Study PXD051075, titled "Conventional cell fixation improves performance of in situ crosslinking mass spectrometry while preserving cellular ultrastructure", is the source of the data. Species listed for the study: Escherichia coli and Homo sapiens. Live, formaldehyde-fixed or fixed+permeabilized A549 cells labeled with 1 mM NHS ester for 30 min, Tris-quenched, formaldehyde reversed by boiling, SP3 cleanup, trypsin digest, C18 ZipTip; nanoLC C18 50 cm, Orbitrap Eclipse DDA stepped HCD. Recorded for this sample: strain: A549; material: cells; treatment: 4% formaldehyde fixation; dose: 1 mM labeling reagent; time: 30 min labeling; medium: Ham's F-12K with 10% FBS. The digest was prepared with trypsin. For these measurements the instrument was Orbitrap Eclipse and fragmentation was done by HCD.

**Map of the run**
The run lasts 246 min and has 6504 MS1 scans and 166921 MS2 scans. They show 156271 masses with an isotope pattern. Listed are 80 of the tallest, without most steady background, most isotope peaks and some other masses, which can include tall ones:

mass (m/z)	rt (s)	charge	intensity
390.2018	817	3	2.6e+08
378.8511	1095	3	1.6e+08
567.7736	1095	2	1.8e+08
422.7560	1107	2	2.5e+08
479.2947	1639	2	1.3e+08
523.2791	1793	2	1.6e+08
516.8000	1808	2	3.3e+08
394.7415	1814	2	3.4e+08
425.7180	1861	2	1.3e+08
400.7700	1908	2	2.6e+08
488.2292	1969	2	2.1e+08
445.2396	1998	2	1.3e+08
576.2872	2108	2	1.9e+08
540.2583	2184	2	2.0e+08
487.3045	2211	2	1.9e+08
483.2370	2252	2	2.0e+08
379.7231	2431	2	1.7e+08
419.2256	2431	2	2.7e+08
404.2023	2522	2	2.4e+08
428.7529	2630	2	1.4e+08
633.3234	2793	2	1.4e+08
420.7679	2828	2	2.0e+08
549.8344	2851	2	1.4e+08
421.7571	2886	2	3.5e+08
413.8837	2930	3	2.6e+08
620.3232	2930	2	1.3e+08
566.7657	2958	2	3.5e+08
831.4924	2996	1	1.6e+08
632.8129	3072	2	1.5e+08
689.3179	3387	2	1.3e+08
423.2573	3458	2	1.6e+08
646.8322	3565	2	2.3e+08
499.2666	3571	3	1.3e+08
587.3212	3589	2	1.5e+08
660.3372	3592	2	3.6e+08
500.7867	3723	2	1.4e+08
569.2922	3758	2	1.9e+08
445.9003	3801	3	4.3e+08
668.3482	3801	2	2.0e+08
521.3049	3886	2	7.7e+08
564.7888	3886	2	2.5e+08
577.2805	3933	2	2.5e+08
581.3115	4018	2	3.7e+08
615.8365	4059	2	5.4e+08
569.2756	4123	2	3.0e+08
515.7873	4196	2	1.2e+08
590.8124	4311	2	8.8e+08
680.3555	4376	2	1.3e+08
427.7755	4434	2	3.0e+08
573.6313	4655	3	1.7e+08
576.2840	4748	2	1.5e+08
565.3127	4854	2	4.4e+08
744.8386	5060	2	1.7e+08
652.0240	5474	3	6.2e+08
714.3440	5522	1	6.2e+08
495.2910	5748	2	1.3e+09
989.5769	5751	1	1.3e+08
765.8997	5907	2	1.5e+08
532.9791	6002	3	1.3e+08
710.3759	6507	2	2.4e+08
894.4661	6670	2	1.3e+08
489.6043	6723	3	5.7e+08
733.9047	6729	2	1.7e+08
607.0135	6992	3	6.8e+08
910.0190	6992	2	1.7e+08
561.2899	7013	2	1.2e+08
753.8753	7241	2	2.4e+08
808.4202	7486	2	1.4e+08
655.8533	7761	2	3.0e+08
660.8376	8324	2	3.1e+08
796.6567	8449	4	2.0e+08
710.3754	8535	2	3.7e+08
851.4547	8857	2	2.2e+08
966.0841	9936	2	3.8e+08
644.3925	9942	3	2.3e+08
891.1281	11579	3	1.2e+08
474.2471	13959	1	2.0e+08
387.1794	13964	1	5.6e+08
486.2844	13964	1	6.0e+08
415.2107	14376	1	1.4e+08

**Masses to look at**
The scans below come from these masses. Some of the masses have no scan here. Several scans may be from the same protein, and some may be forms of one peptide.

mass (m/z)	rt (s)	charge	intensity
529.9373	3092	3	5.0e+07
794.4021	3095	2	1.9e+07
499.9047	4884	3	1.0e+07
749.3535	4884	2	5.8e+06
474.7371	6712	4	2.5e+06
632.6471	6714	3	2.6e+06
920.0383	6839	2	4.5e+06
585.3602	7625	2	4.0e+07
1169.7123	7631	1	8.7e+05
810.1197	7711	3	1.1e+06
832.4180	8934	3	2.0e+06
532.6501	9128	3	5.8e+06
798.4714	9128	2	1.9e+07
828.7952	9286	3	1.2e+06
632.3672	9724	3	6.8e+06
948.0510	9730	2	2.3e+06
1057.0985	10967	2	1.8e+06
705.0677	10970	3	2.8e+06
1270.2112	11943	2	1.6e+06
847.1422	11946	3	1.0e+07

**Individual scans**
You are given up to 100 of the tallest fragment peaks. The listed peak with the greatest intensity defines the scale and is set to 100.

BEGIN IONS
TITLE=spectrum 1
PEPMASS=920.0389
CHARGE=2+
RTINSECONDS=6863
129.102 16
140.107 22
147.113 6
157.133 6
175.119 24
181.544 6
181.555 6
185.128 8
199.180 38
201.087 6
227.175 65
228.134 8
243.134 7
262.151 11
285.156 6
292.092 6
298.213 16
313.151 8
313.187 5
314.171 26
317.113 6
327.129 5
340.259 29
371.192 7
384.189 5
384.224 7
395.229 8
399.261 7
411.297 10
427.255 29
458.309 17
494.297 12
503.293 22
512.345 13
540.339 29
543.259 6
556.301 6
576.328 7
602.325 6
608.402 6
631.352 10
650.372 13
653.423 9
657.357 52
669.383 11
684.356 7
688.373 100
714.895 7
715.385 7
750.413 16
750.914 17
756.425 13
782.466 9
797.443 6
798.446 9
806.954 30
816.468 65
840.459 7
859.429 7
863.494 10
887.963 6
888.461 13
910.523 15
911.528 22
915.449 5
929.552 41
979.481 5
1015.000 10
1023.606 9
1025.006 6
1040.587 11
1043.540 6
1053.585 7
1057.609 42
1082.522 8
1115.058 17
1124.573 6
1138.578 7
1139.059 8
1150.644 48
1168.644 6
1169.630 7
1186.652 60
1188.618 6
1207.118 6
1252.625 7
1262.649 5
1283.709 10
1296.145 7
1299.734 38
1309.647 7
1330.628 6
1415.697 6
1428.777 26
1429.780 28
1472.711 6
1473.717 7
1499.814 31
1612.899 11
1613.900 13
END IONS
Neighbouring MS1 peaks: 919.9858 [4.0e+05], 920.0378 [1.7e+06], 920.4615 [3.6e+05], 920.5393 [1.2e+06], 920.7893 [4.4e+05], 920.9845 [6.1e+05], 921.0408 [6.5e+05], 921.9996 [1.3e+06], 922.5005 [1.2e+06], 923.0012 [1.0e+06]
Peaks accounted for: 175.12 y1 +R; 262.15 y2 +S; 503.29 y4 +GK(+56.03); 631.35 y5 +Q; 688.37 y6 +G; 816.47 y7 +K; 929.55 y8 +L; 1057.61 y9 +Q; 1186.65 y10 +E; 1299.73 y11 +L; 650.37 y11++; 1428.78 y12 +E; 714.90 y12++; 1499.81 y13 +A; 750.41 y13++; 1612.90 y14 +L; 806.95 y14++; 863.49 y15++ +L; 227.18 b2 +IL; 340.26 b3 +L; 411.30 b4 +A; 540.34 b5 +E; 653.42 b6 +L; 782.47 b7 +E; 910.52 b8 +Q; 1023.61 b9 +L; 1040.59 y9-NH3; 1168.64 y10-H2O; 1169.63 y10-NH3; 199.18 a2; 512.35 a5; 911.53 precursor-NH3++; 157.13 LA-CO internal; 185.13 LA internal; 201.09 AE internal; 243.13 EL internal; 298.21 LLA internal; 314.17 LAE internal; 371.19 LEQ internal; 427.26 LLAE internal; 750.91 y13++ iso1; 1429.78 y12 iso1; 1613.90 y14 iso1
Ranked matches:
* ILLAELEQLKGQGK(+56.03)SR (confidence 90%)

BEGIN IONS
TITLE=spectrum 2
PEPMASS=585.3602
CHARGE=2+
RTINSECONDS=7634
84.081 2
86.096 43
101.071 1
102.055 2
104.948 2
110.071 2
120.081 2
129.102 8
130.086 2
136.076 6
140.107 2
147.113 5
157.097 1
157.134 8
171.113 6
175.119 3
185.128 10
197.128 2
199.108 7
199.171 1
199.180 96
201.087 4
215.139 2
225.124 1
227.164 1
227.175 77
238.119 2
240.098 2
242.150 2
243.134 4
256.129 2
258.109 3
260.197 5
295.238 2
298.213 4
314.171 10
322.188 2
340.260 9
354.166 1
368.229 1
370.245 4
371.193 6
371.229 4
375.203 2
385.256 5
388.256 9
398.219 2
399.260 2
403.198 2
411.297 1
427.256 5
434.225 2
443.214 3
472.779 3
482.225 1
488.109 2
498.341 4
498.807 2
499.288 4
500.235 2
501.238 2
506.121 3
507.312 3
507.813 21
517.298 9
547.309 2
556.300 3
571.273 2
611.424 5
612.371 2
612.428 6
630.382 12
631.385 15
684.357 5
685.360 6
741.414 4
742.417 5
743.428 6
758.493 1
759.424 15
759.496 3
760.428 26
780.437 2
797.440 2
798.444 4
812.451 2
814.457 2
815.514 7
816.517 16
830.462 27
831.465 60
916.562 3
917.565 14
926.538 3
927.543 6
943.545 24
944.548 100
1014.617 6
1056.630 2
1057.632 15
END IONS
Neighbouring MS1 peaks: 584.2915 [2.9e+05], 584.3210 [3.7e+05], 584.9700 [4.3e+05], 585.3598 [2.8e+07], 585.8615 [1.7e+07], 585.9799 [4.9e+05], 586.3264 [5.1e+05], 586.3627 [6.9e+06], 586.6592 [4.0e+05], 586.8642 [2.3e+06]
Compared with scan 1, this peptide measures about 669.36 Da lighter. Shared peaks include scan 1's b2, b3 and b4. Shifted by that mass: that scan's y7 to 147.11 (y1 here), y8 to 260.20 (y2 here), y9 to 388.26 (y3 here), y10 to 517.30 (y4 here), y11 to 630.38 (y5 here).
Peaks accounted for: 147.11 y1 +K; 260.20 y2 +L; 388.26 y3 +Q; 517.30 y4 +E; 630.38 y5 +L; 759.42 y6 +E; 830.46 y7 +A; 943.55 y8 +L; 1056.63 y9 +L; 227.18 b2 +IL; 340.26 b3 +L; 411.30 b4 +A; 129.10 y1-H2O; 130.09 y1-NH3; 370.25 y3-H2O; 371.23 y3-NH3; 499.29 y4-H2O; 612.37 y5-H2O; 741.41 y6-H2O; 812.45 y7-H2O; 199.18 a2; 157.13 LA-CO internal; 185.13 LA internal; 201.09 AE internal; 215.14 EL-CO internal; 225.12 EL-H2O internal; 240.10 EQ-H2O internal; 242.15 QL internal; 243.13 EL internal; 258.11 EQ internal; 298.21 LLA internal; 314.17 LAE internal; 371.19 LEQ internal; 427.26 LLAE internal; 443.21 AELE internal; 500.24 ELEQ internal; 84.08 imm. K-NH3; 86.10 imm. L/I; 101.07 imm. Q; 102.06 imm. E
Ranked matches:
* ILLAELEQLK (confidence 99%)
Apparently also in the isolation window: IHFPLATYAPVISAEK/3 at m/z 586.33, with 398.22 b3; 434.23 y4; 547.31 y5; 743.43 y7; 780.44 b7

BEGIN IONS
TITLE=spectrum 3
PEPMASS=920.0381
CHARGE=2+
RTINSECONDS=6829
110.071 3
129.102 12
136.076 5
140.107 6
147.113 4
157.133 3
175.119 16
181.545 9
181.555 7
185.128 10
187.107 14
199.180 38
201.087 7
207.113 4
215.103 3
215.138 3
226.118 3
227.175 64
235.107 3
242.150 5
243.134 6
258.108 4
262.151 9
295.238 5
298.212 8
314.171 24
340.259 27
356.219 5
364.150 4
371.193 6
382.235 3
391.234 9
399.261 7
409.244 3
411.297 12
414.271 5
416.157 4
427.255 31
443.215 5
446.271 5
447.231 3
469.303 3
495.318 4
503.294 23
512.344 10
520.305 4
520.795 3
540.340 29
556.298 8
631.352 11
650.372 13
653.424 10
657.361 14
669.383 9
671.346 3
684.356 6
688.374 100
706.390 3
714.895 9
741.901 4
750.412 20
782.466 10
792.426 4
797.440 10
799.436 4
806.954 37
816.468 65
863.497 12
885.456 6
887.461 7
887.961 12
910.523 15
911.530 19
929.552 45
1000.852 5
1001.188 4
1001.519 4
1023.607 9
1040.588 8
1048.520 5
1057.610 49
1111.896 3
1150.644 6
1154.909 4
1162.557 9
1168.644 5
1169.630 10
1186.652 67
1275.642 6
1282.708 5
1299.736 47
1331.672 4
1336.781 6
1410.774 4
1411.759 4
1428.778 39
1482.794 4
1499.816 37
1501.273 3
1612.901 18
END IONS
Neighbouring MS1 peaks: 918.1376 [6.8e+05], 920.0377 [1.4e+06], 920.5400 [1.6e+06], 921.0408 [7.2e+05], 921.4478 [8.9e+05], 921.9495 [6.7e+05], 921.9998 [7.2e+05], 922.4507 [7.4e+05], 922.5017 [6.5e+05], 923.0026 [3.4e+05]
The same precursor as scan 1. The peaks in common include that scan's y11++, y12, y12++, y13, y13++, y14, y14++ and y15++.
Peaks accounted for: 175.12 y1 +R; 262.15 y2 +S; 446.27 y3 +K(+56.03); 503.29 y4 +G; 631.35 y5 +Q; 688.37 y6 +G; 816.47 y7 +K; 929.55 y8 +L; 1057.61 y9 +Q; 1186.65 y10 +E; 1299.74 y11 +L; 650.37 y11++; 1428.78 y12 +E; 714.90 y12++; 1499.82 y13 +A; 750.41 y13++; 1612.90 y14 +L; 806.95 y14++; 863.50 y15++ +L; 227.18 b2 +IL; 340.26 b3 +L; 411.30 b4 +A; 540.34 b5 +E; 653.42 b6 +L; 782.47 b7 +E; 910.52 b8 +Q; 1023.61 b9 +L; 1336.78 b12 +KGQ; 671.35 y6-NH3; 799.44 y7-NH3; 1040.59 y9-NH3; 520.31 y9-H2O++; 520.80 y9-NH3++; 1168.64 y10-H2O; 1169.63 y10-NH3; 1282.71 y11-NH3; 1410.77 y12-H2O; 1411.76 y12-NH3; 1482.79 y13-NH3; 741.90 y13-NH3++; 199.18 a2; 512.34 a5; 911.53 precursor-NH3++; 157.13 LA-CO internal; 185.13 LA internal; 201.09 AE internal; 215.14 EL-CO internal; 242.15 QL internal; 243.13 EL internal; 258.11 EQ internal; 298.21 LLA internal; 314.17 LAE internal; 371.19 LEQ internal; 427.26 LLAE internal; 443.22 AELE internal
Ranked matches:
* ILLAELEQLKGQGK(+56.03)SR (confidence 90%)

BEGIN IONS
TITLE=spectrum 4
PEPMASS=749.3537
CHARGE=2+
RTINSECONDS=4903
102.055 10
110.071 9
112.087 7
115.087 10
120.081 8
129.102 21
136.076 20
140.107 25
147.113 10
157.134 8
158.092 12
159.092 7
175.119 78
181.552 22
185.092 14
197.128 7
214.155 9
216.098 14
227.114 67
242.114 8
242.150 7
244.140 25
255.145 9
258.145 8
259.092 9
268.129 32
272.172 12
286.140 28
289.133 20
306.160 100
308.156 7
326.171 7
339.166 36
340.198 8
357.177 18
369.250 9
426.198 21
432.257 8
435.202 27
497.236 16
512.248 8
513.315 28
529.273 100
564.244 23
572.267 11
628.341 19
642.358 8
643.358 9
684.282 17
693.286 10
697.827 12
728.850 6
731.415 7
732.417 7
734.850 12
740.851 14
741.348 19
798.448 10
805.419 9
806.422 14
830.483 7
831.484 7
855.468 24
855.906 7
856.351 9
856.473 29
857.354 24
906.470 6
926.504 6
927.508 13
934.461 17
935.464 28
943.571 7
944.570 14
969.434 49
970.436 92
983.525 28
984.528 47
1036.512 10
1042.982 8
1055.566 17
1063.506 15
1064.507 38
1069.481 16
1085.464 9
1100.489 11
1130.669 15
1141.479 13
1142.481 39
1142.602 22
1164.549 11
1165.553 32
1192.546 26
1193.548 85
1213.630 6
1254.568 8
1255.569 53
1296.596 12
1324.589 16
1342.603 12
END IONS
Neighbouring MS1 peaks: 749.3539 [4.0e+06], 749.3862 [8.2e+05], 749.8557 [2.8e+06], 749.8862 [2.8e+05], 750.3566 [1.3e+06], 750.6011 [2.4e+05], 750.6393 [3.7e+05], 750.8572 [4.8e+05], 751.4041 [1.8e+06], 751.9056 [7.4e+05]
Peaks accounted for: 175.12 y1 +R; 306.16 y2 +M; 435.20 y3 +E; 564.24 y4 +E; 693.29 y5 +E; 856.35 y6 +Y; 969.43 y7 +L; 1141.48 y9 +GD; 1254.57 y10 +L; 244.14 b2 +SR; 529.27 b5 +LGD; 642.36 b6 +L; 805.42 b7 +Y; 934.46 b8 +E; 1063.51 b9 +E; 1192.55 b10 +E; 158.09 y1-NH3; 289.13 y2-NH3; 227.11 b2-NH3; 340.20 b3-NH3; 512.25 b5-NH3; 906.47 a8; 1164.55 a10; 286.14 LGD internal; 102.06 imm. E; 112.09 imm. R-NH3; 136.08 imm. Y
Ranked matches:
* SRLGDLYEEEMR (confidence 99%)

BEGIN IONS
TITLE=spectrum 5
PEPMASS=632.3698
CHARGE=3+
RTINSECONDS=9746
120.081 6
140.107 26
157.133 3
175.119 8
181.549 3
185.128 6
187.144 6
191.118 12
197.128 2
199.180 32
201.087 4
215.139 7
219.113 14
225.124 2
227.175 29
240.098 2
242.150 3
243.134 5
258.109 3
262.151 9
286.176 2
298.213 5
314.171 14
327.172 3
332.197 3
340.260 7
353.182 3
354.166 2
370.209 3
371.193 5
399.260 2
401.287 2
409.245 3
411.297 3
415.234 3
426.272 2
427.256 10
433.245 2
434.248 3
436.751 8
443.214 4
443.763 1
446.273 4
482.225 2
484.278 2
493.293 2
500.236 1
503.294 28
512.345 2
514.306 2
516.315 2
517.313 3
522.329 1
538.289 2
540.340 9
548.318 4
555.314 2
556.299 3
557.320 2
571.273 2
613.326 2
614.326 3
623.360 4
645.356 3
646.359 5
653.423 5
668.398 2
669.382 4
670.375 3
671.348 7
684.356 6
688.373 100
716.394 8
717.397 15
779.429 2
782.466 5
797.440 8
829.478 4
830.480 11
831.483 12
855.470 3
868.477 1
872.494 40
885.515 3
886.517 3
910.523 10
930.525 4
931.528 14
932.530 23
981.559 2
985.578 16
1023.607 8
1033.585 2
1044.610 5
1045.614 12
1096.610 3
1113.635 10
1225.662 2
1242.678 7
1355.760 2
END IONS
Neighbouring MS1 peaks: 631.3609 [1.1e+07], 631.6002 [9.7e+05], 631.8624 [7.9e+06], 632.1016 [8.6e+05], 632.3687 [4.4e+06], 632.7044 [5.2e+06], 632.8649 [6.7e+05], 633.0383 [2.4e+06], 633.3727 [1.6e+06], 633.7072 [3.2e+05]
Against scan 1, this peptide measures about 56.02 Da heavier. Shared peaks include scan 1's b6, b7, b8, b9, y1, y2, y4 and y6. Moved by the same mass: that scan's y7 to 872.49, y8 to 985.58, y9 to 1113.64, y10 to 1242.68, y11 to 1355.76.
Peaks accounted for: 175.12 y1 +R; 262.15 y2 +S; 446.27 y3 +K(+56.03); 503.29 y4 +G; 688.37 y6 +GQ; 872.49 y7 +K(+56.03); 436.75 y7++; 985.58 y8 +L; 493.29 y8++; 1113.64 y9 +Q; 557.32 y9++; 1242.68 y10 +E; 1355.76 y11 +L; 227.18 b2 +IL; 340.26 b3 +L; 411.30 b4 +A; 540.34 b5 +E; 653.42 b6 +L; 782.47 b7 +E; 910.52 b8 +Q; 1023.61 b9 +L; 614.33 y5-NH3; 671.35 y6-NH3; 855.47 y7-NH3; 1096.61 y9-NH3; 548.32 y9-H2O++; 1225.66 y10-NH3; 613.33 y10-NH3++; 669.38 y11-H2O++; 522.33 b5-H2O; 199.18 a2; 512.35 a5; 157.13 LA-CO internal; 185.13 LA internal; 201.09 AE internal; 215.14 EL-CO internal; 225.12 EL-H2O internal; 240.10 EQ-H2O internal; 242.15 QL internal; 243.13 EL internal; 258.11 EQ internal; 298.21 LK(+56.03) internal; 314.17 LAE internal; 353.18 LEQ-H2O internal; 370.21 K(+56.03)GQ internal; 371.19 LEQ internal; 426.27 QLK(+56.03) internal; 427.26 LLAE internal; 443.21 AELE internal; 484.28 LEQL internal; 500.24 ELEQ internal; 555.31 EQLK(+56.03) internal
Ranked matches:
* ILLAELEQLK(+56.03)GQGK(+56.03)SR (confidence 90%)

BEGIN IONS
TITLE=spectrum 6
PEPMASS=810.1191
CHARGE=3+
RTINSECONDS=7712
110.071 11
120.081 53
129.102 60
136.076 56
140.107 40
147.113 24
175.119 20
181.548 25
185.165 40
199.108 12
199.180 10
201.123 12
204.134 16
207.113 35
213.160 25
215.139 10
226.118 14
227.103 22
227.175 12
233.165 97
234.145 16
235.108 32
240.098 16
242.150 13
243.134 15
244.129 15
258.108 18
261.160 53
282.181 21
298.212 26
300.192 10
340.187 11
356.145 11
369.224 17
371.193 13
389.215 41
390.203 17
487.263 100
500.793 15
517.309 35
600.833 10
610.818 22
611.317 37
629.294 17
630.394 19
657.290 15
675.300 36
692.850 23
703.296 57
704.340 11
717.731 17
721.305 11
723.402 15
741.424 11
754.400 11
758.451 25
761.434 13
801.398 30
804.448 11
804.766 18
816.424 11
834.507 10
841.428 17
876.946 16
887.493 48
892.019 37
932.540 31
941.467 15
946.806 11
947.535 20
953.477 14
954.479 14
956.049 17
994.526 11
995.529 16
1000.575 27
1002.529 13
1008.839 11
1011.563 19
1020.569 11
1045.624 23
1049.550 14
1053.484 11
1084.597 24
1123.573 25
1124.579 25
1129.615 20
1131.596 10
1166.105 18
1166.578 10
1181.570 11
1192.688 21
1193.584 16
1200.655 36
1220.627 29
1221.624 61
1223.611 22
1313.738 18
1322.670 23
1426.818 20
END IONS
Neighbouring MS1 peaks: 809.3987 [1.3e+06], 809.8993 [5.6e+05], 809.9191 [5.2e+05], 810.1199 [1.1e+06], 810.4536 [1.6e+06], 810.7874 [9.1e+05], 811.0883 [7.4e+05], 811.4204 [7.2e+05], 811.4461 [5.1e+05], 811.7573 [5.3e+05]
Peaks accounted for: 147.11 y1 +K; 204.13 y2 +G; 389.22 y4 +GQ; 517.31 y5 +K; 630.39 y6 +L; 758.45 y7 +Q; 887.49 y8 +E; 1000.58 y9 +L; 500.79 y9++; 1129.62 y10 +E; 1200.66 y11 +A; 600.83 y11++; 1313.74 y12 +L; 1426.82 y13 +L; 834.51 y15++ +KI; 892.02 y16++ +N(+0.98); 956.05 y17++ +Q; 1084.60 y19++ +EQ; 723.40 y19+++; 261.16 b2 +FL; 390.20 b3 +E; 1002.53 b8; 1020.57 b17++; 129.10 y1-H2O; 741.42 y7-NH3; 629.29 b5-NH3; 1011.56 b17-H2O++; 233.17 a2; 804.45 precursor-NH3+++; 298.21 LLA internal; 371.19 LEQ internal; 120.08 imm. F
Ranked matches:
* FLEQQN(+0.98)KILLAELEQLKGQGK (confidence 98%)

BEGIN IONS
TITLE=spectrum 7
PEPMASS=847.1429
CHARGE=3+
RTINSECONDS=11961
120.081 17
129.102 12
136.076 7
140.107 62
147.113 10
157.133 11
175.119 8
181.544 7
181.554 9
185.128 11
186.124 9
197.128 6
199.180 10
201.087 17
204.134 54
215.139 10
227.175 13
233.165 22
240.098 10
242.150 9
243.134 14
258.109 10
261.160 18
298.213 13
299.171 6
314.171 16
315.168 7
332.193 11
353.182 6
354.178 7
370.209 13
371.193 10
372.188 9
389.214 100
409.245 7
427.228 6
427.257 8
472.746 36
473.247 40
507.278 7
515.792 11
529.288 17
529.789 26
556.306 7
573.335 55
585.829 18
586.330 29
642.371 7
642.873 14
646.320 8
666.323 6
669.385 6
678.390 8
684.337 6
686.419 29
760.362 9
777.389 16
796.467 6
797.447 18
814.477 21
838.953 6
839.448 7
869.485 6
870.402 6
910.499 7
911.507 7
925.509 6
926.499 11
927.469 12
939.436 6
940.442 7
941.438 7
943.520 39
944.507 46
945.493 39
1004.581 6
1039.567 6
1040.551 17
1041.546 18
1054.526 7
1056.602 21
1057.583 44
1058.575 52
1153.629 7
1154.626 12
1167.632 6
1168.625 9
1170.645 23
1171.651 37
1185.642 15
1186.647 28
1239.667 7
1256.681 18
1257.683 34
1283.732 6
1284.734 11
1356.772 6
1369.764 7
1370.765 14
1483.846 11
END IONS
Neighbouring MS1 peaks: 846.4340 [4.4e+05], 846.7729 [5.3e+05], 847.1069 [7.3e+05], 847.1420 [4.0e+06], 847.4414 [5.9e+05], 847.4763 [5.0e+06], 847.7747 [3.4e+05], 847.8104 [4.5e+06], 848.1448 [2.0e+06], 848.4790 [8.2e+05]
Relative to scan 6, this peptide measures about 111.07 Da heavier. Shared peaks include that scan's b2, y1, y2 and y4.
Peaks accounted for: 147.11 y1 +K; 204.13 y2 +G; 332.19 y3 +Q; 389.21 y4 +G; 573.34 y5 +K(+56.03); 686.42 y6 +L; 814.48 y7 +Q; 943.52 y8 +E; 1056.60 y9 +L; 1185.64 y10 +E; 1256.68 y11 +A; 1369.76 y12 +L; 261.16 b2 +FL; 646.32 b5 +EQQ; 760.36 b6 +N; 472.75 b7++ +K(+56.03); 529.29 b8++ +I; 1170.65 b9 +L; 585.83 b9++; 1283.73 b10 +L; 642.37 b10++; 129.10 y1-H2O; 186.12 y2-H2O; 315.17 y3-NH3; 556.31 y5-NH3; 797.45 y7-NH3; 925.51 y8-H2O; 926.50 y8-NH3; 1167.63 y10-H2O; 1239.67 y11-NH3; 372.19 b3-H2O; 1153.63 b9-NH3; 233.17 a2; 157.13 LA-CO internal; 185.13 LA internal; 199.18 IL-CO internal; 201.09 AE internal; 215.14 LE-CO internal; 227.18 IL internal; 240.10 EQ-H2O internal; 242.15 QL internal; 243.13 LE internal; 258.11 EQ internal; 298.21 K(+56.03)I internal; 299.17 NK(+56.03) internal; 314.17 LAE internal; 353.18 LEQ-H2O internal; 370.21 K(+56.03)GQ internal; 371.19 LEQ internal; 427.23 QNK(+56.03) internal; 427.26 LLAE internal; 120.08 imm. F; 473.25 b7++ iso1; 1168.63 y10-H2O iso1
Ranked matches:
* FLEQQNK(+56.03)ILLAELEQLK(+56.03)GQGK (confidence 90%)

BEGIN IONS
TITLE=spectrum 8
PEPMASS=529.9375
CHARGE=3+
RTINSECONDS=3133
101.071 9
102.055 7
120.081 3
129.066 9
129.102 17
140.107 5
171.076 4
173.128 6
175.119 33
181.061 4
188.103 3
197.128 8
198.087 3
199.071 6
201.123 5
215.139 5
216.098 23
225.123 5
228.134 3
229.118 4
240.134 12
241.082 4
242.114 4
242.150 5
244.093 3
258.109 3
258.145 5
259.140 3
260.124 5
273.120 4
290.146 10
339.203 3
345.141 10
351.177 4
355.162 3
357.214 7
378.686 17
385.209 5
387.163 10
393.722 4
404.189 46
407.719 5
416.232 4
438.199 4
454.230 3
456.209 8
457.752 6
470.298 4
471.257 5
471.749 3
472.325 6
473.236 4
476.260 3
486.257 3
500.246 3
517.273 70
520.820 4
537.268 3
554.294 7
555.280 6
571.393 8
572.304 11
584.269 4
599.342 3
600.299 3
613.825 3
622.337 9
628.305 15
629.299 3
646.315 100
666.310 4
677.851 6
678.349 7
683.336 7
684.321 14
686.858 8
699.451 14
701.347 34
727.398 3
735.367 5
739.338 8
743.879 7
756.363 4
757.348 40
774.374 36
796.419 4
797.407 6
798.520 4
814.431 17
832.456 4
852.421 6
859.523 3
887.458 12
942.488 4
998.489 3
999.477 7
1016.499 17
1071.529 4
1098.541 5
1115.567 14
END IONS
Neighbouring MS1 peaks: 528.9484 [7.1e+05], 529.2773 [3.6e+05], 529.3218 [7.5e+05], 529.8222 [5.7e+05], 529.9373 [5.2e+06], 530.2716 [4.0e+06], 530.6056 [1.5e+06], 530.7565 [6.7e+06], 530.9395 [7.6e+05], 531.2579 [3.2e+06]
Peaks accounted for: 175.12 y1 +R; 290.15 y2 +D; 404.19 y3 +N; 517.27 y4 +L; 259.14 y4++; 646.32 y5 +E; 774.37 y6 +Q; 887.46 y7 +L; 1016.50 y8 +E; 1115.57 y9 +V; 622.34 y10++ +K; 686.86 y11++ +E; 743.88 y12++ +N; 216.10 b2 +TN; 345.14 b3 +E; 473.24 b4 +K; 572.30 b5 +V; 701.35 b6 +E; 351.18 b6++; 814.43 b7 +L; 407.72 b7++; 942.49 b8 +Q; 471.75 b8++; 1071.53 b9 +E; 273.12 y2-NH3; 387.16 y3-NH3; 500.25 y4-NH3; 628.31 y5-H2O; 756.36 y6-H2O; 757.35 y6-NH3; 378.69 y6-H2O++; 998.49 y8-H2O; 999.48 y8-NH3; 1098.54 y9-NH3; 613.83 y10-NH3++; 677.85 y11-H2O++; 678.35 y11-NH3++; 735.37 y12-NH3++; 198.09 b2-H2O; 199.07 b2-NH3; 456.21 b4-NH3; 554.29 b5-H2O; 555.28 b5-NH3; 683.34 b6-H2O; 684.32 b6-NH3; 796.42 b7-H2O; 797.41 b7-NH3; 188.10 a2; 201.12 VE-CO internal; 228.13 LN internal; 229.12 VE internal; 240.13 EK-H2O internal; 242.15 LQ internal; 244.09 NE internal; 258.11 QE internal; 258.15 EK internal; 339.20 EKV-H2O internal; 357.21 EKV internal; 470.30 KVEL internal; 471.26 NEKV internal; 486.26 EKVE internal; 101.07 imm. Q; 102.06 imm. E
Ranked matches:
* TNEKVELQELNDR (confidence 99%)

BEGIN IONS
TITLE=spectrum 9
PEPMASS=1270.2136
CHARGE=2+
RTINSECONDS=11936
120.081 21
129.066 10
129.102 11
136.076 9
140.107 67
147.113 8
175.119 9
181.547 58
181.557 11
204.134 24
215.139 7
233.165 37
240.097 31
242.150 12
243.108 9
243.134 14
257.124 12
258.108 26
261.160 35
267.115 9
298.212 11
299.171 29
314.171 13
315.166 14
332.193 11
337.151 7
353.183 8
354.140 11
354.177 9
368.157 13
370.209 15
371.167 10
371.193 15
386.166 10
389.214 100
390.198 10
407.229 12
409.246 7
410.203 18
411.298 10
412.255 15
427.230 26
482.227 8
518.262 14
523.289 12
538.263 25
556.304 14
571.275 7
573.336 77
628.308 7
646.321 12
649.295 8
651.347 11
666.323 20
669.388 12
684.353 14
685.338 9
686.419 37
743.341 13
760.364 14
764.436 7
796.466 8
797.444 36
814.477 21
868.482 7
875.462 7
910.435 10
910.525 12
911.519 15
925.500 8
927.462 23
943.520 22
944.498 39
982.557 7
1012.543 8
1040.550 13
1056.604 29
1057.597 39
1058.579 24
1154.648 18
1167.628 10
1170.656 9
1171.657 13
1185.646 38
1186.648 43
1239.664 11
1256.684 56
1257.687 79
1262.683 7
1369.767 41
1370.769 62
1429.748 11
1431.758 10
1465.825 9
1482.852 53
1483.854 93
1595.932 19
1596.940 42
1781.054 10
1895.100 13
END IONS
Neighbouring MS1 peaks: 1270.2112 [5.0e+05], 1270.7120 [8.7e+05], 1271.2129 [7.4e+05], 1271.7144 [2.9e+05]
The same neutral mass as scan 7, in a different charge state and at about the same time. Recurring here: that scan's y5, y6, y7, y8, y9, y10, y11 and y12.
Peaks accounted for: 147.11 y1 +K; 204.13 y2 +G; 332.19 y3 +Q; 389.21 y4 +G; 573.34 y5 +K(+56.03); 686.42 y6 +L; 814.48 y7 +Q; 943.52 y8 +E; 1056.60 y9 +L; 1185.65 y10 +E; 1256.68 y11 +A; 1369.77 y12 +L; 1482.85 y13 +L; 1595.93 y14 +I; 261.16 b2 +FL; 390.20 b3 +E; 518.26 b4 +Q; 646.32 b5 +Q; 760.36 b6 +N; 1170.66 b9 +K(+56.03)IL; 129.10 y1-H2O; 315.17 y3-NH3; 556.30 y5-NH3; 669.39 y6-NH3; 797.44 y7-NH3; 1167.63 y10-H2O; 1239.66 y11-NH3; 628.31 b5-H2O; 743.34 b6-NH3; 927.46 b7-NH3; 1040.55 b8-NH3; 233.17 a2; 215.14 LE-CO internal; 240.10 EQ-H2O internal; 242.15 QL internal; 243.11 QN internal; 243.13 LE internal; 257.12 QQ internal; 258.11 EQ internal; 298.21 K(+56.03)I internal; 299.17 NK(+56.03) internal; 314.17 LAE internal; 353.18 LEQ-H2O internal; 368.16 EQQ-H2O internal; 370.21 K(+56.03)GQ internal; 371.17 QQN internal; 371.19 LEQ internal; 386.17 EQQ internal; 411.30 K(+56.03)IL internal; 412.26 NK(+56.03)I internal; 427.23 QNK(+56.03) internal; 120.08 imm. F; 1171.66 b9 iso1; 1186.65 y10 iso1; 1257.69 y11 iso1; 1370.77 y12 iso1; 1483.85 y13 iso1
Ranked matches:
* FLEQQNK(+56.03)ILLAELEQLK(+56.03)GQGK (confidence 90%)

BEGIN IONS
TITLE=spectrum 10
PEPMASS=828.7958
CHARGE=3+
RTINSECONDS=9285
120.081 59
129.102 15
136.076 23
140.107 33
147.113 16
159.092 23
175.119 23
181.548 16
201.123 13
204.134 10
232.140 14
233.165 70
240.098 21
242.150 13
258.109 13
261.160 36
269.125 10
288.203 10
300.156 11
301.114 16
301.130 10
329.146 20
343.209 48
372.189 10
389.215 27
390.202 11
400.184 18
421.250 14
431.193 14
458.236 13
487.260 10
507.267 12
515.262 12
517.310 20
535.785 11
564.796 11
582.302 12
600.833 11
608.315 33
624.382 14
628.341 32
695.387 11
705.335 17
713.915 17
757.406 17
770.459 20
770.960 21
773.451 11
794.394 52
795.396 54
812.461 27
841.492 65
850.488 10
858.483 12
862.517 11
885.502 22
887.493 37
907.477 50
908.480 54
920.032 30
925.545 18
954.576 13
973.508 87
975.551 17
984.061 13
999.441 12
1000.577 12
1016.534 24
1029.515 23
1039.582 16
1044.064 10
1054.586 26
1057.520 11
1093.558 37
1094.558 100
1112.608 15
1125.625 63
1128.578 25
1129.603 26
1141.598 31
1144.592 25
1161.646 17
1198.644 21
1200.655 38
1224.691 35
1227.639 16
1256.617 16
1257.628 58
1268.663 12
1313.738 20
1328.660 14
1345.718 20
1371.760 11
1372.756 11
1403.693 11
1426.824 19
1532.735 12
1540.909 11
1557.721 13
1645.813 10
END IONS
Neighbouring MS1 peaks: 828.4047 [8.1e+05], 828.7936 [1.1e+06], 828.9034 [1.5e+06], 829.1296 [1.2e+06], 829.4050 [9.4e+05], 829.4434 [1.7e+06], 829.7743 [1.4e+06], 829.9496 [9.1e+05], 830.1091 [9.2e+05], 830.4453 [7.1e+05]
Relative to scan 7, the neutral mass is about 55.04 Da lighter. Recurring here: that scan's b2, y1, y2 and y4.
Peaks accounted for: 147.11 y1 +K; 204.13 y2 +G; 389.22 y4 +GQ; 517.31 y5 +K; 887.49 y8 +EQL; 1000.58 y9 +L; 1200.66 y11 +AE; 600.83 y11++; 1313.74 y12 +L; 1426.82 y13 +L; 713.92 y13++; 770.46 y14++ +I; 920.03 y16++ +NK(+57.02); 984.06 y17++ +Q; 1112.61 y19++ +EQ; 261.16 b2 +FL; 390.20 b3 +E; 129.10 y1-H2O; 372.19 b3-H2O; 1039.58 b17-H2O++; 233.17 a2; 120.08 imm. F; 770.96 y14++ iso1
Ranked matches:
* FLEQQNK(+57.02)ILLAELEQLKGQGK (confidence 70%)

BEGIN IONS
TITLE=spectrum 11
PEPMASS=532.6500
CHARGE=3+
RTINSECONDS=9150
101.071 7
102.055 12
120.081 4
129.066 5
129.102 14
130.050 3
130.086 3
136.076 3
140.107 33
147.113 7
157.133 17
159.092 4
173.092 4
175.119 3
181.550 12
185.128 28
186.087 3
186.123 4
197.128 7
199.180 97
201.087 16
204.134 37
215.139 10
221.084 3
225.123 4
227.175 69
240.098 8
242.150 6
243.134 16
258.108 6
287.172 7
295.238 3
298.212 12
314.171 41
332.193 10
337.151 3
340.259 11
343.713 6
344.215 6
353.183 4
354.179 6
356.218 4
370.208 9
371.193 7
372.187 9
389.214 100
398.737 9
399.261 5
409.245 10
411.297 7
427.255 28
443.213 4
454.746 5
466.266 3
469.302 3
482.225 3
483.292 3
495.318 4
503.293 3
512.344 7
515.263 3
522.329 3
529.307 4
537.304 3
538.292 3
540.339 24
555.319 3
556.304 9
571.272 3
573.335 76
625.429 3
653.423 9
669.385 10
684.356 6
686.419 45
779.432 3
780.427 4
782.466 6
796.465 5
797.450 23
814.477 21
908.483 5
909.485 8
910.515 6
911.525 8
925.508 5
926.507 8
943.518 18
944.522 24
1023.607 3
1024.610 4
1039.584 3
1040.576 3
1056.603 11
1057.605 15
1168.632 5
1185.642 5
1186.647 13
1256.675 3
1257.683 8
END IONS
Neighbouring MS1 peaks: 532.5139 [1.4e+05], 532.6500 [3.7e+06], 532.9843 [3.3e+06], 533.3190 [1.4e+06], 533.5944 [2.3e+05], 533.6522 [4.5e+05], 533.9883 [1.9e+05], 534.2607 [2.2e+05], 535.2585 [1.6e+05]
Against scan 3, the neutral mass is about 243.13 Da lighter. Shared peaks include scan 3's b2, b3, b4, b5, b6, b7 and b9. Moved by the same mass: that scan's y7 to 573.34 (y5 here), y8 to 686.42 (y6 here), y9 to 814.48 (y7 here), y10 to 943.52 (y8 here), y11 to 1056.60 (y9 here).
Peaks accounted for: 147.11 y1 +K; 204.13 y2 +G; 332.19 y3 +Q; 389.21 y4 +G; 573.34 y5 +K(+56.03); 287.17 y5++; 686.42 y6 +L; 343.71 y6++; 814.48 y7 +Q; 943.52 y8 +E; 1056.60 y9 +L; 1185.64 y10 +E; 1256.68 y11 +A; 227.18 b2 +IL; 340.26 b3 +L; 411.30 b4 +A; 540.34 b5 +E; 653.42 b6 +L; 782.47 b7 +E; 1023.61 b9 +QL; 129.10 y1-H2O; 130.09 y1-NH3; 186.12 y2-H2O; 372.19 y4-NH3; 556.30 y5-NH3; 797.45 y7-NH3; 925.51 y8-H2O; 1039.58 y9-NH3; 522.33 b5-H2O; 199.18 a2; 512.34 a5; 625.43 a6; 157.13 LA-CO internal; 173.09 AE-CO internal; 185.13 LA internal; 186.09 GQ internal; 201.09 AE internal; 215.14 EL-CO internal; 225.12 EL-H2O internal; 240.10 EQ-H2O internal; 242.15 QL internal; 243.13 EL internal; 258.11 EQ internal; 298.21 LK(+56.03) internal; 314.17 LAE internal; 353.18 LEQ-H2O internal; 370.21 K(+56.03)GQ internal; 371.19 LEQ internal; 427.26 LLAE internal; 443.21 AELE internal; 483.29 QLK(+56.03)G internal; 101.07 imm. Q; 102.06 imm. E
Ranked matches:
* ILLAELEQLK(+56.03)GQGK (confidence 90%)

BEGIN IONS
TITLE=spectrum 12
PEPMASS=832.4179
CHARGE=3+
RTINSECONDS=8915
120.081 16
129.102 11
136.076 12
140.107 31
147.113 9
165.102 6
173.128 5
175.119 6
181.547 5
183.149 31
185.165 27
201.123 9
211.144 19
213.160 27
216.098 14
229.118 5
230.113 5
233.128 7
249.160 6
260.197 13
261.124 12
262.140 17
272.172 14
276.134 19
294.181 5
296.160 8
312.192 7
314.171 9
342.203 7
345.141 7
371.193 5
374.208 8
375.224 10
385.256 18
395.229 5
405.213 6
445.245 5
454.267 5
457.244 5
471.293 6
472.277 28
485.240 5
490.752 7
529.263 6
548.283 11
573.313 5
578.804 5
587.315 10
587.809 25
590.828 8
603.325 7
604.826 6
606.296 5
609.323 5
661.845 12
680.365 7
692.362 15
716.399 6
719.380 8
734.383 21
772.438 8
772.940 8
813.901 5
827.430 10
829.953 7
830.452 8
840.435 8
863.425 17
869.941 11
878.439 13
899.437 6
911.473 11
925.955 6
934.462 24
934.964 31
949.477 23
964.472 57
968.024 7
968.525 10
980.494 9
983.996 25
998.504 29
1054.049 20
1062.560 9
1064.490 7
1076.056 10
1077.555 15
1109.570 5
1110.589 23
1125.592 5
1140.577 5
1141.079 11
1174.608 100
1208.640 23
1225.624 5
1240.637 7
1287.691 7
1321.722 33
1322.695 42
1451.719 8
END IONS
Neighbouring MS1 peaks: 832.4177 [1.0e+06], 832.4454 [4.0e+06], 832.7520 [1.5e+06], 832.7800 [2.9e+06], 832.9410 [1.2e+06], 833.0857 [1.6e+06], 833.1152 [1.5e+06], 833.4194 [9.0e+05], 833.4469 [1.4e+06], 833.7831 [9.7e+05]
Against scan 8, the neutral mass is about 907.44 Da heavier. Recurring here: scan 8's b2 and b3. Moved by the same mass, divided by the ion's charge: scan 8's y10++ to 1076.06 (y17++ here), y11++ to 1140.58 (y18++ here).
Peaks accounted for: 147.11 y1 +K; 262.14 y2 +D; 375.22 y3 +I; 869.94 y14++; 934.46 y15++ +E; 984.00 y16++ +V; 1076.06 y17++ +K(+56.03); 1140.58 y18++ +E; 216.10 b2 +TN; 345.14 b3 +E; 529.26 b4 +K(+56.03); 1240.64 b10; 129.10 y1-H2O; 925.96 y15-NH3++; 490.75 b8-H2O++; 878.44 b14-NH3++; 120.08 imm. F; 136.08 imm. Y; 934.96 y15++ iso1; 1141.08 y18++ iso1
Ranked matches:
* TNEK(+56.03)VELQELNDRFANYIDK (confidence 90%)

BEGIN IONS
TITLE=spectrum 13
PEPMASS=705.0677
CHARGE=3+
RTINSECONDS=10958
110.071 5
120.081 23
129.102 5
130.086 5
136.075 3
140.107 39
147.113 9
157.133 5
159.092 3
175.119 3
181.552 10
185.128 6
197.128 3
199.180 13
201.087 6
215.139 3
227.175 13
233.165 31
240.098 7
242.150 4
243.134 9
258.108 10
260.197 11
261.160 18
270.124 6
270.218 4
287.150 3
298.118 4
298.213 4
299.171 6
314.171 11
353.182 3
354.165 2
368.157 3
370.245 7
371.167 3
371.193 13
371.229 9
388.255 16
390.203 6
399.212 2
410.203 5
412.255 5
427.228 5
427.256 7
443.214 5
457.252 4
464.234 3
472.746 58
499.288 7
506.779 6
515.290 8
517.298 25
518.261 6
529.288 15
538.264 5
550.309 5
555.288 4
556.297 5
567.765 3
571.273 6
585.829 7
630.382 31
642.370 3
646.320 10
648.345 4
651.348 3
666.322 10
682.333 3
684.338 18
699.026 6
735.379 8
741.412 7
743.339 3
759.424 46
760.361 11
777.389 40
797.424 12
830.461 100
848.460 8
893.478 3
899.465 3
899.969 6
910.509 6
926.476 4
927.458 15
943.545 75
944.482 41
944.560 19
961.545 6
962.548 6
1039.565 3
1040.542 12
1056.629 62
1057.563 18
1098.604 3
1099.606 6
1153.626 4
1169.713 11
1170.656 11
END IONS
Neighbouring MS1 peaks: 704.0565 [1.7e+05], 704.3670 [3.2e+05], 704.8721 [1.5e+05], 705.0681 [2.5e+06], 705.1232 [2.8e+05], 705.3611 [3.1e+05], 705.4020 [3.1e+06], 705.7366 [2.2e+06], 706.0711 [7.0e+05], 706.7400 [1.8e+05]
Against scan 7, this peptide measures about 426.23 Da lighter. Shared peaks include that scan's b5, b6, b7++, b8++, b9, b9++, b10++ and y1. Shifted by that mass: that scan's y6 to 260.20 (y2 here), y7 to 388.26 (y3 here), y8 to 517.30 (y4 here), y9 to 630.38 (y5 here), y10 to 759.42 (y6 here).
Peaks accounted for: 147.11 y1 +K; 260.20 y2 +L; 388.26 y3 +Q; 517.30 y4 +E; 630.38 y5 +L; 759.42 y6 +E; 830.46 y7 +A; 943.55 y8 +L; 1056.63 y9 +L; 1169.71 y10 +I; 261.16 b2 +FL; 390.20 b3 +E; 518.26 b4 +Q; 646.32 b5 +Q; 760.36 b6 +N; 944.48 b7 +K(+56.03); 472.75 b7++; 1057.56 b8 +I; 529.29 b8++; 1170.66 b9 +L; 585.83 b9++; 642.37 b10++ +L; 129.10 y1-H2O; 130.09 y1-NH3; 370.25 y3-H2O; 371.23 y3-NH3; 499.29 y4-H2O; 741.41 y6-H2O; 743.34 b6-NH3; 926.48 b7-H2O; 927.46 b7-NH3; 464.23 b7-NH3++; 1039.57 b8-H2O; 1040.54 b8-NH3; 1153.63 b9-NH3; 233.17 a2; 157.13 LA-CO internal; 185.13 LA internal; 199.18 IL-CO internal; 201.09 AE internal; 215.14 LE-CO internal; 227.18 IL internal; 240.10 EQ-H2O internal; 242.15 QL internal; 243.13 LE internal; 258.11 EQ internal; 270.22 K(+56.03)I-CO internal; 298.21 K(+56.03)I internal; 299.17 NK(+56.03) internal; 314.17 LAE internal; 353.18 LEQ-H2O internal; 371.17 QQN internal; 371.19 LEQ internal; 412.26 NK(+56.03)I internal; 427.23 QNK(+56.03) internal; 427.26 LLAE internal; 443.21 AELE internal; 555.29 QQNK(+56.03) internal; 120.08 imm. F
Ranked matches:
* FLEQQNK(+56.03)ILLAELEQLK (confidence 90%)

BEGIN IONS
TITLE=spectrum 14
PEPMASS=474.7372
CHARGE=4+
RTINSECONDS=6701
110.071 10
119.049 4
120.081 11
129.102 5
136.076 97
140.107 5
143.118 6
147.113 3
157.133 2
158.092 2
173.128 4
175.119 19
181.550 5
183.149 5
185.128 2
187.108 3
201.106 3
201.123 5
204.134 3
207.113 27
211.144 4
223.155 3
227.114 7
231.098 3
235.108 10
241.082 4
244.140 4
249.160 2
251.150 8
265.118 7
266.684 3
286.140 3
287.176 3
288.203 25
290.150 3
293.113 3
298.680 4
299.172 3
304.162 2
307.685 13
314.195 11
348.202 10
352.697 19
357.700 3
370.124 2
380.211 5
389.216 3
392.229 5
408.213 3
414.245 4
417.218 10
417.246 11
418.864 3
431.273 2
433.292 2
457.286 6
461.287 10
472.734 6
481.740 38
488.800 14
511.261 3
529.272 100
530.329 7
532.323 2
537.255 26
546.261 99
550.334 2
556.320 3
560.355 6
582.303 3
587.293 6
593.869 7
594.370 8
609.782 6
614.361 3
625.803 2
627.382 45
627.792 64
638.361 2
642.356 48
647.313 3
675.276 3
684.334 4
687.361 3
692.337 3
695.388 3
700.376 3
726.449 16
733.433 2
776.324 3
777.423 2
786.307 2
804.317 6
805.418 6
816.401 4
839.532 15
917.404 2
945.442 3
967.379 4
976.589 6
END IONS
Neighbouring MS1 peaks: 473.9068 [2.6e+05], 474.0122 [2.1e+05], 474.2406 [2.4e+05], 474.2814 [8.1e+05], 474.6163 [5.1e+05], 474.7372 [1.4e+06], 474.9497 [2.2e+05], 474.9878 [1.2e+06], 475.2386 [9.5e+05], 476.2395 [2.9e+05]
Against scan 4, this peptide measures about 398.23 Da heavier. The peaks in common include that scan's b2, b5, b6, b7 and y1.
Peaks accounted for: 175.12 y1 +R; 288.20 y2 +L; 417.25 y3 +E; 287.18 y4++ +R; 352.70 y5++ +M; 417.22 y6++ +E; 481.74 y7++ +E; 546.26 y8++ +E; 627.79 y9++ +Y; 418.86 y9+++; 684.33 y10++ +L; 244.14 b2 +SR; 414.25 b4 +LG; 529.27 b5 +D; 642.36 b6 +L; 805.42 b7 +Y; 158.09 y1-NH3; 556.32 y4-NH3; 687.36 y5-NH3; 816.40 y6-NH3; 408.21 y6-H2O++; 945.44 y7-NH3; 472.73 y7-H2O++; 537.26 y8-H2O++; 227.11 b2-NH3; 511.26 b5-H2O; 614.36 a6; 777.42 a7; 265.12 YE-CO internal; 286.14 LGD internal; 293.11 YE internal; 136.08 imm. Y
Ranked matches:
* SRLGDLYEEEMRELR (confidence 99%)
Apparently also in the isolation window: YAPLHLVPLIER/3 at m/z 474.28, with 235.11 b2; 304.16 y2; 530.33 y4; 582.30 b5; 627.38 y5; 695.39 b6; 726.45 y6; 839.53 y7; 976.59 y8

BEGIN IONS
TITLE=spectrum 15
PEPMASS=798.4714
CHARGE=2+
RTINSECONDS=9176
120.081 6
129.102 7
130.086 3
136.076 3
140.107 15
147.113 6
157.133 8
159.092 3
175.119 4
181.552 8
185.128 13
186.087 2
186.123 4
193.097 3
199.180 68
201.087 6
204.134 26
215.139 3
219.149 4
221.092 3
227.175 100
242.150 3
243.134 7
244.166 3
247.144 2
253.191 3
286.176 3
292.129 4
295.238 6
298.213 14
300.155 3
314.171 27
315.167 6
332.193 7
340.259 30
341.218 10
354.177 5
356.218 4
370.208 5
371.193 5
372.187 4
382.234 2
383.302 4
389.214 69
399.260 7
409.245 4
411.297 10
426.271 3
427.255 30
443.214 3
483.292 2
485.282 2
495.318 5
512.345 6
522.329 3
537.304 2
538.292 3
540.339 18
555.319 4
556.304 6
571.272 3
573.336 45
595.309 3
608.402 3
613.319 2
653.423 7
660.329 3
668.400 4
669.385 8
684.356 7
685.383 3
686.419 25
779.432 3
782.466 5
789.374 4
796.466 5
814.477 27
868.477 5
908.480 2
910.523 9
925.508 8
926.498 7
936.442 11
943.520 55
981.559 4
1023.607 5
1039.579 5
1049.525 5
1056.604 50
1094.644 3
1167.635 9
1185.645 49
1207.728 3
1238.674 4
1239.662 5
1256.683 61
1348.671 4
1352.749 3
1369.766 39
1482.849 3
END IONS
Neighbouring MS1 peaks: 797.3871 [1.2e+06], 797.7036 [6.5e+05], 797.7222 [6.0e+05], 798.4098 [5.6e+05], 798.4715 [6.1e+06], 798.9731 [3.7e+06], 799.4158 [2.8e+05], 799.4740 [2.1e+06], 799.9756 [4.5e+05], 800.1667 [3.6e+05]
Same neutral mass as scan 11, in a different charge state and at about the same time. Recurring here: that scan's y4, y5, y6, y7, y8, y9, y10 and y11.
Peaks accounted for: 147.11 y1 +K; 204.13 y2 +G; 332.19 y3 +Q; 389.21 y4 +G; 573.34 y5 +K(+56.03); 686.42 y6 +L; 814.48 y7 +Q; 943.52 y8 +E; 1056.60 y9 +L; 1185.65 y10 +E; 1256.68 y11 +A; 1369.77 y12 +L; 685.38 y12++; 1482.85 y13 +L; 227.18 b2 +IL; 340.26 b3 +L; 411.30 b4 +A; 540.34 b5 +E; 653.42 b6 +L; 782.47 b7 +E; 910.52 b8 +Q; 1023.61 b9 +L; 1207.73 b10 +K(+56.03); 129.10 y1-H2O; 130.09 y1-NH3; 186.12 y2-H2O; 315.17 y3-NH3; 372.19 y4-NH3; 556.30 y5-NH3; 925.51 y8-H2O; 926.50 y8-NH3; 1039.58 y9-NH3; 1167.64 y10-H2O; 1238.67 y11-H2O; 1239.66 y11-NH3; 1352.75 y12-NH3; 522.33 b5-H2O; 199.18 a2; 383.30 a4; 512.35 a5; 157.13 LA-CO internal; 185.13 LA internal; 186.09 GQ internal; 201.09 AE internal; 215.14 EL-CO internal; 242.15 QL internal; 243.13 EL internal; 298.21 LK(+56.03) internal; 314.17 LAE internal; 370.21 K(+56.03)GQ internal; 371.19 LEQ internal; 426.27 QLK(+56.03) internal; 427.26 LLAE internal; 443.21 AELE internal; 483.29 QLK(+56.03)G internal
Ranked matches:
* ILLAELEQLK(+56.03)GQGK (confidence 90%)

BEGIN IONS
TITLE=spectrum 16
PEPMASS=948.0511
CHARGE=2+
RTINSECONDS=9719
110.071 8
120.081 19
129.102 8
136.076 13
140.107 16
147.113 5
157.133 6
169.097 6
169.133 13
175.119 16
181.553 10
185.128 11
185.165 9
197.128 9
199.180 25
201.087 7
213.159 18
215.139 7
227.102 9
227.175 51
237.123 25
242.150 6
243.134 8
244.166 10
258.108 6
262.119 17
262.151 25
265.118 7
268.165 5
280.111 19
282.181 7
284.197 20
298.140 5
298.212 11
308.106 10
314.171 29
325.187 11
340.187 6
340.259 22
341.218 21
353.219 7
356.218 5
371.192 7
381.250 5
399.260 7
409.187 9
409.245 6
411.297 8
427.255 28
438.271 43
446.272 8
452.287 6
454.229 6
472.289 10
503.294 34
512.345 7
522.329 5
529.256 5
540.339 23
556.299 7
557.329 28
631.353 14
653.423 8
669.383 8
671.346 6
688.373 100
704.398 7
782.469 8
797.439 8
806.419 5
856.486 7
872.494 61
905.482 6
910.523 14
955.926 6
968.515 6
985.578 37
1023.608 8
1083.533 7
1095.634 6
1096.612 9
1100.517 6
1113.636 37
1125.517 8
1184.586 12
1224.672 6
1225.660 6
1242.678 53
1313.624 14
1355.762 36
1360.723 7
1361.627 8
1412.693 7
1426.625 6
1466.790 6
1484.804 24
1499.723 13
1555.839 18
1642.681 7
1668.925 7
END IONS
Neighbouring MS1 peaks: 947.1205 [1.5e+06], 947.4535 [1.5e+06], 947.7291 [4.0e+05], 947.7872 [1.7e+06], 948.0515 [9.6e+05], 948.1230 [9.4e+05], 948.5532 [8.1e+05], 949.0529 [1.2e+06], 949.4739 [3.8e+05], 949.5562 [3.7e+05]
The same neutral mass as scan 5, at another charge and at about the same time. Recurring here: that scan's y3, y4, y6, y7, y8, y9, y10 and y11.
Peaks accounted for: 175.12 y1 +R; 262.15 y2 +S; 446.27 y3 +K(+56.03); 503.29 y4 +G; 631.35 y5 +Q; 688.37 y6 +G; 872.49 y7 +K(+56.03); 985.58 y8 +L; 1113.64 y9 +Q; 1242.68 y10 +E; 1355.76 y11 +L; 1484.80 y12 +E; 1555.84 y13 +A; 1668.93 y14 +L; 227.18 b2 +IL; 340.26 b3 +L; 411.30 b4 +A; 540.34 b5 +E; 653.42 b6 +L; 782.47 b7 +E; 910.52 b8 +Q; 1023.61 b9 +L; 671.35 y6-NH3; 1095.63 y9-H2O; 1096.61 y9-NH3; 1224.67 y10-H2O; 1225.66 y10-NH3; 669.38 y11-H2O++; 1466.79 y12-H2O; 522.33 b5-H2O; 199.18 a2; 512.35 a5; 157.13 LA-CO internal; 185.13 LA internal; 201.09 AE internal; 215.14 EL-CO internal; 242.15 QL internal; 243.13 EL internal; 258.11 EQ internal; 298.21 LK(+56.03) internal; 314.17 LAE internal; 371.19 LEQ internal; 427.26 LLAE internal
Ranked matches:
* ILLAELEQLK(+56.03)GQGK(+56.03)SR (confidence 90%)

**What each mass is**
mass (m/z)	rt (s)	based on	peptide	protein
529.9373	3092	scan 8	TNEKVELQELNDR	VIM (or a close relative)
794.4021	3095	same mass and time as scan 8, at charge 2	TNEKVELQELNDR	VIM (or a close relative)
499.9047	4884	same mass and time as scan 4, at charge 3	SRLGDLYEEEMR	VIM
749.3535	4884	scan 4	SRLGDLYEEEMR	VIM
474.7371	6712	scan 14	SRLGDLYEEEMRELR	VIM
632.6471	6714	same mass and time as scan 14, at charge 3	SRLGDLYEEEMRELR	VIM
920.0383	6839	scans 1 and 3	ILLAELEQLKGQGK(+56.03)SR	VIM
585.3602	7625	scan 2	ILLAELEQLK	VIM
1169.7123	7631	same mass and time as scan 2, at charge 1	ILLAELEQLK	VIM
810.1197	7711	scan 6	FLEQQN(+0.98)KILLAELEQLKGQGK	VIM
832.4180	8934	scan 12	TNEK(+56.03)VELQELNDRFANYIDK	VIM
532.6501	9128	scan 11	ILLAELEQLK(+56.03)GQGK	VIM
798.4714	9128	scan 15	ILLAELEQLK(+56.03)GQGK	VIM
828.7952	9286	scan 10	FLEQQNK(+57.02)ILLAELEQLKGQGK (uncertain)	VIM, if the peptide is right
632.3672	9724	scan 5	ILLAELEQLK(+56.03)GQGK(+56.03)SR	VIM
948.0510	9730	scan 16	ILLAELEQLK(+56.03)GQGK(+56.03)SR	VIM
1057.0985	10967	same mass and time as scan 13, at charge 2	FLEQQNK(+56.03)ILLAELEQLK	VIM
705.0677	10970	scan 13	FLEQQNK(+56.03)ILLAELEQLK	VIM
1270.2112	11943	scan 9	FLEQQNK(+56.03)ILLAELEQLK(+56.03)GQGK	VIM
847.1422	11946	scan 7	FLEQQNK(+56.03)ILLAELEQLK(+56.03)GQGK	VIM

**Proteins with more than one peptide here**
- Scans 1, 2, 3, 4, 5, 6, 7, 8, 9, 11, 12, 13, 14, 15 and 16: 9 peptides of Vimentin (VIM, P08670). These scans cover residues 101-120 and 123-158 of its 466 residues. 1 of the peptides could also come from a close relative. Scan 10 may belong here too.